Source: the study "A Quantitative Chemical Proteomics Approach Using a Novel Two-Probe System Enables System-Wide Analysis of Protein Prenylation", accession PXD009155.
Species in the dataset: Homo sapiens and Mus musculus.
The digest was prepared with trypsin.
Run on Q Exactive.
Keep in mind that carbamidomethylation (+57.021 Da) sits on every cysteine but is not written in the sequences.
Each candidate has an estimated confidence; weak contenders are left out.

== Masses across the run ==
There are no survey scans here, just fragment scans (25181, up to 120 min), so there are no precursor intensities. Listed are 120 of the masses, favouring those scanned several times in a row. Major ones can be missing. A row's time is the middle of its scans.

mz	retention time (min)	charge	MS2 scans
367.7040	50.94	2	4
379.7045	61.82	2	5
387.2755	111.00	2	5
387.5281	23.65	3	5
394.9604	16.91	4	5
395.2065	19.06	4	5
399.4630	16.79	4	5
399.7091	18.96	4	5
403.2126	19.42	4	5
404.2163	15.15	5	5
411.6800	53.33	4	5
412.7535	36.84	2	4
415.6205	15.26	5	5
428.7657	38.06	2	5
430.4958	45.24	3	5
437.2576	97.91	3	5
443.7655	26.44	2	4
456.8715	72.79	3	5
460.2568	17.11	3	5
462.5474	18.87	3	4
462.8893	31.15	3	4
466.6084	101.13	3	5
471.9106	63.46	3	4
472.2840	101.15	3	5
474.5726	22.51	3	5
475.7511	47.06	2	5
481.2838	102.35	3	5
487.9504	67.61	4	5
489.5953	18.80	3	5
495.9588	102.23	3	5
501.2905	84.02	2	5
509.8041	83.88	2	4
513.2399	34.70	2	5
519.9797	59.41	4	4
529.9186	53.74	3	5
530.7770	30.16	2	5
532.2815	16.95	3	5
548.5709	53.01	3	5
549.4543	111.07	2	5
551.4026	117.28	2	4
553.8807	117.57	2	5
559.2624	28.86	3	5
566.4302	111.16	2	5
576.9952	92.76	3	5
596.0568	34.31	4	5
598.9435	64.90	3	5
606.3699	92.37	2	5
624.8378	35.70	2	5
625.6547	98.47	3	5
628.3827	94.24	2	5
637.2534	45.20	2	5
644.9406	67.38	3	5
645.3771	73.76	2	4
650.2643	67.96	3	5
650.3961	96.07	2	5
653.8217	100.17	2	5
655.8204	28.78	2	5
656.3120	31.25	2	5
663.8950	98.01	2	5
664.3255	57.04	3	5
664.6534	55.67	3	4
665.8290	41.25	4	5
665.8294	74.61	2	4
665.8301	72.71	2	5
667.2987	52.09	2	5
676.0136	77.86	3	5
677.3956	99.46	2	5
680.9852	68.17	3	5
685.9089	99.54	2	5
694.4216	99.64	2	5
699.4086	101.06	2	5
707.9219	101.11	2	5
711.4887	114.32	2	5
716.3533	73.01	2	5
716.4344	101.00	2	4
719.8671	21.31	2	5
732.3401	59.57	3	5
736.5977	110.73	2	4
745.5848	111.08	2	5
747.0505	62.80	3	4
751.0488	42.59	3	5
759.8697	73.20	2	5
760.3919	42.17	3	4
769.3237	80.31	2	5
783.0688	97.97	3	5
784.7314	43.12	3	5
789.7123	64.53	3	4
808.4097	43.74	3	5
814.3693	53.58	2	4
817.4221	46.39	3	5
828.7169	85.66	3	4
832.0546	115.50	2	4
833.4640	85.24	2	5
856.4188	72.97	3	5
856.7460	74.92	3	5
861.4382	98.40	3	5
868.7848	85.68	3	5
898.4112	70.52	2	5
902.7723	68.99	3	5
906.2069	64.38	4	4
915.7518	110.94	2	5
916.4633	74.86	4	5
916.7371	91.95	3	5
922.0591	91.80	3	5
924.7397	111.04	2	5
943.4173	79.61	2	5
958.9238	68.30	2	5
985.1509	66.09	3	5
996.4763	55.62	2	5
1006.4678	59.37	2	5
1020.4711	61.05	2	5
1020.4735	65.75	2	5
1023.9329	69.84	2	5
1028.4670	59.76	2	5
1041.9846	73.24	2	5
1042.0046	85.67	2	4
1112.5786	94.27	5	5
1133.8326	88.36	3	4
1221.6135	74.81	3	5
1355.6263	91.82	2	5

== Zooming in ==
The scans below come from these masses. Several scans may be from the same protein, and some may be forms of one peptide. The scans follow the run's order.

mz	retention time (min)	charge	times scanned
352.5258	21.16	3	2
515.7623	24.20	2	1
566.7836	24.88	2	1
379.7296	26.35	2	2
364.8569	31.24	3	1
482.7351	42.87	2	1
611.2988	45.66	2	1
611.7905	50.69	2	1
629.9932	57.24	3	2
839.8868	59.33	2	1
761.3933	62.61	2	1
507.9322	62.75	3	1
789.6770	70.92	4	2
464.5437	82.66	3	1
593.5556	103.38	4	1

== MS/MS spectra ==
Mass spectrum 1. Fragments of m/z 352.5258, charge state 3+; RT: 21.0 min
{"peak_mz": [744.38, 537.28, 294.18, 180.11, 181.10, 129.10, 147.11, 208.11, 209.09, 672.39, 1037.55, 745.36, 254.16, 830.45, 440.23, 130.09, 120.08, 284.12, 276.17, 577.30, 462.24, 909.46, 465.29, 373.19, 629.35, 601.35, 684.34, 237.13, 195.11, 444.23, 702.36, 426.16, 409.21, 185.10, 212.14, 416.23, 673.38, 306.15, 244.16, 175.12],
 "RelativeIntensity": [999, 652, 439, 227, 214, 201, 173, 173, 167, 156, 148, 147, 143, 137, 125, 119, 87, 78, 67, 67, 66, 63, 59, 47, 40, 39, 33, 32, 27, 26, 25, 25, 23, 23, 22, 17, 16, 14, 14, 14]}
Proposed sequence: QPPRPADFK, firm
Explained peaks: 147.11 y1+ | 294.18 y2+ | 409.21 y3+ | 577.30 y5+ | 830.45 y7+ | 909.46 b8+ | 129.10 y1-H2O+ | 130.09 y1-NH3+ | 276.17 y2-H2O+ | 208.11 b2-H2O+ | 209.09 b2-NH3+ | 306.15 b3-NH3+ | 462.24 b4-NH3+ | 629.35 b6-H2O+ | 744.38 b7-H2O+ | 745.36 b7-NH3+ | 195.11 int. PP | 254.16 int. PR | 284.12 int. PAD | 440.23 int. RPAD | 537.28 int. PRPAD | 684.34 int. PRPADF

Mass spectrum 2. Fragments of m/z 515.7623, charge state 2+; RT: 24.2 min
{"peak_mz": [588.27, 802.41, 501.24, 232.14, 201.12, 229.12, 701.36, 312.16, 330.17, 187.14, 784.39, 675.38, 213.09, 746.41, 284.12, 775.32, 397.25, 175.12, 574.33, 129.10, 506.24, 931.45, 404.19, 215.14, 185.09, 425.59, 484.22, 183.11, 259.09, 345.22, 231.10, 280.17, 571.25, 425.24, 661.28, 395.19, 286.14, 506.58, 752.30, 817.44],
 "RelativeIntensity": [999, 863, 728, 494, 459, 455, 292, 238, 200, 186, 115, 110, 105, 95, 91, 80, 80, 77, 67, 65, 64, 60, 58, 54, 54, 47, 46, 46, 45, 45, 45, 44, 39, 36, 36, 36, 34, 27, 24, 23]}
Proposed sequence: VETISPGDGR, firm
Explained peaks: 175.12 y1+ | 232.14 y2+ | 404.19 y4+ | 501.24 y5+ | 588.27 y6+ | 701.36 y7+ | 802.41 y8+ | 931.45 y9+ | 229.12 b2+ | 330.17 b3+ | 484.22 y5-NH3+ | 784.39 y8-H2O+ | 312.16 b3-H2O+ | 425.24 b4-H2O+ | 201.12 a2+ | 185.09 int. SP | 187.14 int. TI-CO | 213.09 int. ET-H2O | 215.14 int. TI | 231.10 int. ET

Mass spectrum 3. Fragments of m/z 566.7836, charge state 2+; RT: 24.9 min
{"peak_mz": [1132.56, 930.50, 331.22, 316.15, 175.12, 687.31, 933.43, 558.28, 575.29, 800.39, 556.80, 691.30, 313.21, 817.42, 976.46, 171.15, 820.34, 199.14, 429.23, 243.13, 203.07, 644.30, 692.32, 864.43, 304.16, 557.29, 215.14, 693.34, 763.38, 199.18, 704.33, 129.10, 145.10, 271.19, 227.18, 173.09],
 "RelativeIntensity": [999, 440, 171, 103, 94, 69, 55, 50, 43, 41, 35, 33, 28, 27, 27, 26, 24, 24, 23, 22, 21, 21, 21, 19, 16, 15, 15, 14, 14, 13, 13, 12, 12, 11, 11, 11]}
Proposed sequence: SDLLEEDRR, firm
Explained peaks: 175.12 y1+ | 331.22 y2+ | 575.29 y4+ | 704.33 y5+ | 817.42 y6+ | 930.50 y7+ | 203.07 b2+ | 316.15 b3+ | 429.23 b4+ | 558.28 b5+ | 313.21 y2-H2O+ | 800.39 y6-NH3+ | 1132.56 p+ | 199.18 int. LL-CO | 215.14 int. LE-CO | 227.18 int. LL | 243.13 int. LE

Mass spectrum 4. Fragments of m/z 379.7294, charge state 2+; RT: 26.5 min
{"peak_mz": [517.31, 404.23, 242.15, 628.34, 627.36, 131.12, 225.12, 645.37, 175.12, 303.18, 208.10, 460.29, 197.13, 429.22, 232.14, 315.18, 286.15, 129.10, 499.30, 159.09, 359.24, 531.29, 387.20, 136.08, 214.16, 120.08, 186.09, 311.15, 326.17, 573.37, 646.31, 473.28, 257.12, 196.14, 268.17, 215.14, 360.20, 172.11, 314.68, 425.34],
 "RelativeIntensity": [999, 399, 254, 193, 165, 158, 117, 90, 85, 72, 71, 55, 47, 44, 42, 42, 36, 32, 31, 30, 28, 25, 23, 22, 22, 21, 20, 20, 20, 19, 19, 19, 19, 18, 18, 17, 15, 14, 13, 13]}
Proposed sequence: LQITAGR, firm
Explained peaks: 175.12 y1+ | 232.14 y2+ | 303.18 y3+ | 404.23 y4+ | 517.31 y5+ | 645.37 y6+ | 242.15 b2+ | 286.15 y3-NH3+ | 387.20 y4-NH3+ | 499.30 y5-H2O+ | 627.36 y6-H2O+ | 628.34 y6-NH3+ | 225.12 b2-NH3+ | 214.16 a2+ | 197.13 int. IT-H2O | 215.14 int. IT

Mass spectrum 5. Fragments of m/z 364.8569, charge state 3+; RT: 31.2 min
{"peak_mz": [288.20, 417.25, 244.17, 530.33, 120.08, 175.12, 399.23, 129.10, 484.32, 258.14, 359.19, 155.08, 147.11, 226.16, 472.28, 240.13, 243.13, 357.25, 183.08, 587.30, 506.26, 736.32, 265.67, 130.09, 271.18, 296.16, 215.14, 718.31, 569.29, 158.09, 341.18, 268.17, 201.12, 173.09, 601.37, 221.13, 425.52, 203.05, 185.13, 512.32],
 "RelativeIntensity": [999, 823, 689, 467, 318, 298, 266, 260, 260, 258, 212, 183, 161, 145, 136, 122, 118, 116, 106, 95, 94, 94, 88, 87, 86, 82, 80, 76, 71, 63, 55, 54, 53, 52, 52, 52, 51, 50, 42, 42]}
Proposed sequence: KETFDDLPK, firm
Explained peaks: 147.11 y1+ | 244.17 y2+ | 357.25 y3+ | 472.28 y4+ | 587.30 y5+ | 258.14 b2+ | 359.19 b3+ | 506.26 b4+ | 129.10 y1-H2O+ | 130.09 y1-NH3+ | 226.16 y2-H2O+ | 569.29 y5-H2O+ | 240.13 b2-H2O+ | 341.18 b3-H2O+ | 718.31 b6-H2O+

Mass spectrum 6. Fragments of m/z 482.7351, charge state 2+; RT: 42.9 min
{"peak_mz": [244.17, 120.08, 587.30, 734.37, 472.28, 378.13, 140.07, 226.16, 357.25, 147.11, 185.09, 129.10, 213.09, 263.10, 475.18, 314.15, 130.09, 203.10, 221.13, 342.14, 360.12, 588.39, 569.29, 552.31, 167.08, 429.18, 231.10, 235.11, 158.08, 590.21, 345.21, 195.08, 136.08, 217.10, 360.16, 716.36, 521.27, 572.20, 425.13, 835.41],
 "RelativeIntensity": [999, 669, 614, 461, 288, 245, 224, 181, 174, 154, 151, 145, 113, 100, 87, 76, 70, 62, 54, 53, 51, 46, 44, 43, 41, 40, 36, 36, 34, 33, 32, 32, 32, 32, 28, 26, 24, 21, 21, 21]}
Relative to scan 5, this peptide measures about 128.09 Da lighter. Shared peaks include scan 5's y1+, y2+, y3+, y4+ and y5+. Shifted by that mass: that scan's b3+ to 231.10 (b2+ here).
Proposed sequence: ETFDDLPK, firm
Explained peaks: 147.11 y1+ | 244.17 y2+ | 357.25 y3+ | 472.28 y4+ | 587.30 y5+ | 734.37 y6+ | 231.10 b2+ | 129.10 y1-H2O+ | 130.09 y1-NH3+ | 226.16 y2-H2O+ | 569.29 y5-H2O+ | 716.36 y6-H2O+ | 213.09 b2-H2O+ | 360.16 b3-H2O+ | 475.18 b4-H2O+ | 590.21 b5-H2O+ | 203.10 a2+ | 235.11 int. FD-CO | 263.10 int. FD | 378.13 int. FDD

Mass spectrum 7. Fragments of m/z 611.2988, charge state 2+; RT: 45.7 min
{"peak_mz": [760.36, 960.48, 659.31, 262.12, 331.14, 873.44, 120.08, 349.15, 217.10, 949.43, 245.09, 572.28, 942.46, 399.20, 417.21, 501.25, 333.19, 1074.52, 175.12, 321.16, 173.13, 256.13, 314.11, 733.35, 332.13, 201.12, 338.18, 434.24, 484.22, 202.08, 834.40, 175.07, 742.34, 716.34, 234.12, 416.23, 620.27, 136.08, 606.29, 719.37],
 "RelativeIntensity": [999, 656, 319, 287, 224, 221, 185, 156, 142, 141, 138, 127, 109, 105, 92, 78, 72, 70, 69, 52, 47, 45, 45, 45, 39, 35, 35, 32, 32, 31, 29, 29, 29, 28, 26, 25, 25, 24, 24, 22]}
Proposed sequence: FNSITSAYYR, firm
Explained peaks: 175.12 y1+ | 338.18 y2+ | 501.25 y3+ | 572.28 y4+ | 659.31 y5+ | 760.36 y6+ | 873.44 y7+ | 960.48 y8+ | 1074.52 y9+ | 262.12 b2+ | 349.15 b3+ | 484.22 y3-NH3+ | 942.46 y8-H2O+ | 245.09 b2-NH3+ | 331.14 b3-H2O+ | 234.12 a2+ | 321.16 a3+ | 173.13 int. SI-CO | 201.12 int. SI | 202.08 int. NS | 136.08 imm. Y

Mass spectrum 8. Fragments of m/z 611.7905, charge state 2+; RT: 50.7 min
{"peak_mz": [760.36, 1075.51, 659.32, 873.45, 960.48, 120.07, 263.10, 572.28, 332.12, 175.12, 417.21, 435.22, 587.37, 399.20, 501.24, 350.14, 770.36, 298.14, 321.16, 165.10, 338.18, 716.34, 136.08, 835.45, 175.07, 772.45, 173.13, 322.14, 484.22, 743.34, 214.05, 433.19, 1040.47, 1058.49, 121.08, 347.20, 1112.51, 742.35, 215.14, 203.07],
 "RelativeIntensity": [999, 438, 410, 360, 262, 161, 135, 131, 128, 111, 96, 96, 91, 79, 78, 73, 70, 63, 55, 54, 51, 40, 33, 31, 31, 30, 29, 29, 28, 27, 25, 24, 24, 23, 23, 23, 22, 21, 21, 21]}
Against scan 7, this peptide measures about 0.98 Da heavier. Recurring here: that scan's y1+, y2+, y3+, y4+, y5+, y6+, y7+ and y8+. Shifted by that mass: that scan's b2+ to 263.10, b3+ to 350.14, y9+ to 1075.51.
Proposed sequence: FN(+0.98)SITSAYYR, firm
Explained peaks: 175.12 y1+ | 338.18 y2+ | 501.24 y3+ | 572.28 y4+ | 659.32 y5+ | 760.36 y6+ | 873.45 y7+ | 960.48 y8+ | 1075.51 y9+ | 263.10 b2+ | 350.14 b3+ | 321.16 y2-NH3+ | 484.22 y3-NH3+ | 742.35 y6-H2O+ | 743.34 y6-NH3+ | 332.12 b3-H2O+ | 322.14 a3+ | 175.07 int. N(+0.98)S-CO | 203.07 int. N(+0.98)S | 215.14 int. IT | 136.08 imm. Y

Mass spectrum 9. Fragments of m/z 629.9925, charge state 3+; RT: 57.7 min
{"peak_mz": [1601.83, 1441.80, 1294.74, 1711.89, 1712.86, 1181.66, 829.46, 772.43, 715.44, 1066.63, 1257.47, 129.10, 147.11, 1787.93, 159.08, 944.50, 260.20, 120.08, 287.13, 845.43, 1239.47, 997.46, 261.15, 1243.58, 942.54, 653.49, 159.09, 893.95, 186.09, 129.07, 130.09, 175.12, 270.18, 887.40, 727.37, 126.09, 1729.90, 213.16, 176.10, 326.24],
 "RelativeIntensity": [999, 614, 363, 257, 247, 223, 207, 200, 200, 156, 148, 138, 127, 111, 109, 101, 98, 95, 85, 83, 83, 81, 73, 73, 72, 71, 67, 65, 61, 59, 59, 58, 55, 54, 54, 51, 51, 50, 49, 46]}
Proposed sequence: TGQYSGIYDCAK(+43.01)KILK, speculative; alternatively TGQYSGIYDCAKK(+43.01)ILK, speculative
The site of the modification is ambiguous.
Explained peaks for the leading candidate: 147.11 y1+ | 260.20 y2+ | 1601.83 y13+ | 1729.90 y14+ | 893.95 y15++ | 159.08 b2+ | 287.13 b3+ | 129.10 y1-H2O+ | 130.09 y1-NH3+ | 1711.89 y14-H2O+ | 1712.86 y14-NH3+ | 186.09 int. GQ

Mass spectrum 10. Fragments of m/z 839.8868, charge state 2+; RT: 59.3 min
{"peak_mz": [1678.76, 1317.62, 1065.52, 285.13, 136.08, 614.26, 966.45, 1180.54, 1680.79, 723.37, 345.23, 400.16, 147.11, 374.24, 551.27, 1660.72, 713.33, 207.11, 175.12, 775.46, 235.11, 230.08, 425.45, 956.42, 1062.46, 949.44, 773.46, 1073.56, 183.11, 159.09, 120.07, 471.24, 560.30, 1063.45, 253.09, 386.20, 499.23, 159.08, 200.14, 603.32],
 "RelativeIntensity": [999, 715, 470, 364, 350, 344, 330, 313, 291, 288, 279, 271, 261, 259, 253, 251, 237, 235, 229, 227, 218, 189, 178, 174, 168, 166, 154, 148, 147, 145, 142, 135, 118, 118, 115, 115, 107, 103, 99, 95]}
Proposed sequence: VDFHDVQDYADNIK, firm
Explained peaks: 147.11 y1+ | 374.24 y3+ | 560.30 y5+ | 723.37 y6+ | 966.45 y8+ | 1065.52 y9+ | 1180.54 y10+ | 499.23 b4+ | 614.26 b5+ | 713.33 b6+ | 956.42 b8+ | 471.24 a4+ | 1678.76 p+ | 207.11 int. YA-CO | 230.08 int. DN | 235.11 int. YA | 253.09 int. HD | 285.13 int. FH | 400.16 int. DFH | 136.08 imm. Y

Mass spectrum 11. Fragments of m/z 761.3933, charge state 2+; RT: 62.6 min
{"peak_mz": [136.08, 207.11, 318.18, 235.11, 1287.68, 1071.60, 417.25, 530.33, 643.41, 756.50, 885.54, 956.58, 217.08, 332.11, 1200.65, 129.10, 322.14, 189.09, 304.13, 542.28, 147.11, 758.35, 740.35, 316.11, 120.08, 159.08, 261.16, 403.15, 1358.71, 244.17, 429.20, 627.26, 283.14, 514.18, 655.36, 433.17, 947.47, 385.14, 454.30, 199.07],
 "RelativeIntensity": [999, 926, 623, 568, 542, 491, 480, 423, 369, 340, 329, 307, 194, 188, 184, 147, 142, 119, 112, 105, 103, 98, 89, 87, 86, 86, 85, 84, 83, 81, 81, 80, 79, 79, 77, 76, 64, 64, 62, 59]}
Proposed sequence: YASEDAELLLVGNK, firm
Explained peaks: 147.11 y1+ | 261.16 y2+ | 318.18 y3+ | 417.25 y4+ | 530.33 y5+ | 643.41 y6+ | 756.50 y7+ | 885.54 y8+ | 956.58 y9+ | 1071.60 y10+ | 1200.65 y11+ | 1287.68 y12+ | 1358.71 y13+ | 235.11 b2+ | 322.14 b3+ | 129.10 y1-H2O+ | 304.13 b3-H2O+ | 433.17 b4-H2O+ | 207.11 a2+ | 159.08 int. AS | 189.09 int. SE-CO | 199.07 int. SE-H2O | 217.08 int. SE | 316.11 int. EDA | 332.11 int. SED | 403.15 int. ASED | 429.20 int. DAEL | 136.08 imm. Y

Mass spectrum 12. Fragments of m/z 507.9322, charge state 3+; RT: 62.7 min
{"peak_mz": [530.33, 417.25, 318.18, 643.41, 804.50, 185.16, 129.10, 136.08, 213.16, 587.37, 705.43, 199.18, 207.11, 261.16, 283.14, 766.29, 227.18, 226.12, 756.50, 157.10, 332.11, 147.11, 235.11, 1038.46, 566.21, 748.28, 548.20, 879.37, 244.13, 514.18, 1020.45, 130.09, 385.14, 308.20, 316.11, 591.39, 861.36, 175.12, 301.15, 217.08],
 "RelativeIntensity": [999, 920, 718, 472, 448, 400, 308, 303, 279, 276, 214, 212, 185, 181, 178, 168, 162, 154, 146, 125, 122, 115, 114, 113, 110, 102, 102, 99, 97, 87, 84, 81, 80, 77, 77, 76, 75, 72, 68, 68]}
The same neutral mass as scan 11, in a different charge state and at about the same time. The peaks in common include scan 11's b2+, y1+, y2+, y3+, y4+, y5+, y6+ and y7+.
Proposed sequence: YASEDAELLLVGNK, firm
Explained peaks: 147.11 y1+ | 261.16 y2+ | 318.18 y3+ | 417.25 y4+ | 530.33 y5+ | 643.41 y6+ | 756.50 y7+ | 235.11 b2+ | 566.21 b5+ | 766.29 b7+ | 879.37 b8+ | 129.10 y1-H2O+ | 130.09 y1-NH3+ | 244.13 y2-NH3+ | 301.15 y3-NH3+ | 548.20 b5-H2O+ | 748.28 b7-H2O+ | 861.36 b8-H2O+ | 207.11 a2+ | 157.10 int. VG | 185.16 int. LV-CO | 199.18 int. LL-CO | 213.16 int. LV | 217.08 int. SE | 227.18 int. LL | 316.11 int. EDA | 332.11 int. SED | 136.08 imm. Y

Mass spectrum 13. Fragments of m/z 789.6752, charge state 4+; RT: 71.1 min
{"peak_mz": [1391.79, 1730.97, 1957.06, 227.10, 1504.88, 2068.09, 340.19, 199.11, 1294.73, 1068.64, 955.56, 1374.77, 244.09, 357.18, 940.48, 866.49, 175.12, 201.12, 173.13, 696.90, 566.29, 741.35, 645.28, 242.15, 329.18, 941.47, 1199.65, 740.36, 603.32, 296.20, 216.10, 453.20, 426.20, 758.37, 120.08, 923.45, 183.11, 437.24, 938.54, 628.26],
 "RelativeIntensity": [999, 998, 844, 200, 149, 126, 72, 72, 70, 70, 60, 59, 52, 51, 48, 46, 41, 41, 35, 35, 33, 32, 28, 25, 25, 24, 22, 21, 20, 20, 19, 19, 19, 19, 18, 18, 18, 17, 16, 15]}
Proposed sequence: NELSNSILSLQPEPEIPPELPPPRPHVR, good
Explained peaks: 175.12 y1+ | 955.56 y8+ | 1068.64 y9+ | 1294.73 y11+ | 1391.79 y12+ | 1504.88 y13+ | 1730.97 y15+ | 1957.06 y17+ | 244.09 b2+ | 357.18 b3+ | 645.28 b6+ | 758.37 b7+ | 938.54 y8-NH3+ | 1374.77 y12-NH3+ | 2068.09 y18-NH3+ | 426.20 b4-H2O+ | 628.26 b6-NH3+ | 740.36 b7-H2O+ | 940.48 b9-H2O+ | 216.10 a2+ | 329.18 a3+ | 173.13 int. LS-CO | 183.11 int. LS-H2O | 199.11 int. PE-CO | 201.12 int. LS | 227.10 int. PE | 242.15 int. LQ | 340.19 int. PEI | 437.24 int. PEIP | 453.20 int. PEPE | 566.29 int. PEPEI

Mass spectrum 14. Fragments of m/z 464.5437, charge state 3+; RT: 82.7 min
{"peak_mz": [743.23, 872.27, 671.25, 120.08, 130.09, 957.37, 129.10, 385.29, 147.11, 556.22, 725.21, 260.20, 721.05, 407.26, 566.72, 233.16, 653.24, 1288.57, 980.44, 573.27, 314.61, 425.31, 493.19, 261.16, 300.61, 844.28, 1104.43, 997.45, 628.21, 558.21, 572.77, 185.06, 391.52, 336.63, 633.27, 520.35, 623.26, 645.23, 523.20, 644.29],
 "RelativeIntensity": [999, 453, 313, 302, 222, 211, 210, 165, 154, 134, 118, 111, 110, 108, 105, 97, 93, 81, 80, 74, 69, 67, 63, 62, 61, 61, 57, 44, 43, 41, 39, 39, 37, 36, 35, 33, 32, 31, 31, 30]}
Proposed sequence: DNFNVDEIFLK with a calcium ion in place of two protons (+37.947 Da) (unlocalised), good
Explained peaks: 147.11 y1+ | 260.20 y2+ | 407.26 y3+ | 520.35 y4+ | 628.21 b5+ | 743.23 b6+ | 872.27 b7+ | 129.10 y1-H2O+ | 130.09 y1-NH3+ | 844.28 a7+ | 233.16 int. IF-CO | 261.16 int. IF

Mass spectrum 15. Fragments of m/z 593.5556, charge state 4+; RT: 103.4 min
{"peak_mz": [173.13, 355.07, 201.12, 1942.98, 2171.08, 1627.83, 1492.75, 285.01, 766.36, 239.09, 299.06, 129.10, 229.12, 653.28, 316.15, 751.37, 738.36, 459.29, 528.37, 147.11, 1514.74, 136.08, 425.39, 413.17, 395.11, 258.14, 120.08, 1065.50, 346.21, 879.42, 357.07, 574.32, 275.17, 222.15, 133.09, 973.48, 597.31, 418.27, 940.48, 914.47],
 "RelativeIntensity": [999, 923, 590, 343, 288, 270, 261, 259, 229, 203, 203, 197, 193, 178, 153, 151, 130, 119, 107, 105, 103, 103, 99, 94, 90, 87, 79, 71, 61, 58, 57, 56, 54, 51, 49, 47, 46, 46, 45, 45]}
Proposed sequence: SLDLDSIIAEVKAQYEDIAQK with a sodium ion in place of a proton (+21.982 Da); the site is not settled, good
Explained peaks: 147.11 y1+ | 275.17 y2+ | 346.21 y3+ | 459.29 y4+ | 574.32 y5+ | 597.31 y10++ | 1514.74 y13+ | 1627.83 y14+ | 914.47 y16++ | 1942.98 y17+ | 2171.08 y19+ | 201.12 b2+ | 316.15 b3+ | 129.10 y1-H2O+ | 258.14 y2-NH3+ | 173.13 a2+ | 229.12 int. LD | 136.08 imm. Y

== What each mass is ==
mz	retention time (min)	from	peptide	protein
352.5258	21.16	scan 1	QPPRPADFK	RAB12
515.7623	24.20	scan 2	VETISPGDGR	FKBP1A
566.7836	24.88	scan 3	SDLLEEDRR	RAB24
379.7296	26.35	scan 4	LQITAGR	KRT1 (or a close relative), a contaminant
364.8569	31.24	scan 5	KETFDDLPK	RAB12
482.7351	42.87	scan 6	ETFDDLPK	RAB12
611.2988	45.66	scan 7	FNSITSAYYR	RAB12
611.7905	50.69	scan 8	FN(+0.98)SITSAYYR	RAB12
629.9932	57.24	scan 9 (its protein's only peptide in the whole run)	TGQYSGIYDCAK(+43.01)KILK (only a guess)	SLC25A24, if the peptide is right (rests on one peptide)
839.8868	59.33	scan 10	VDFHDVQDYADNIK	RAB24
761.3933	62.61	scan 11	YASEDAELLLVGNK	RAB12
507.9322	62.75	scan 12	YASEDAELLLVGNK	RAB12
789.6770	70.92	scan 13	NELSNSILSLQPEPEIPPELPPPRPHVR	RAB12
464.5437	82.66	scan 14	DNFNVDEIFLK with a calcium ion in place of two protons (+37.947 Da) (unlocalised)	RAB12
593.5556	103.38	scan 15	SLDLDSIIAEVKAQYEDIAQK plus a sodium ion in place of a proton (+21.982 Da), site not determined	KRT1 (or a close relative), a contaminant

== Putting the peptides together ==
- Scans 1, 5, 6, 7, 8, 11, 12, 13 and 14: 7 peptides of Ras-related protein Rab-12 (RAB12, Q6IQ22). These scans cover residues 34-42, 104-113, 127-135, 143-156, 189-199 and 215-242 of its 244 residues.
- Scans 3 and 10: 2 peptides of Ras-related protein Rab-24 (RAB24, Q969Q5). These scans cover residues 122-130 and 134-147 of its 203 residues.
- Scans 4 and 15: 2 peptides of Keratin, type II cytoskeletal 1 (KRT1, P04264), a common contaminant. These scans cover residues 344-364 and 380-386 of its 644 residues. 1 of the peptides could also come from a close relative.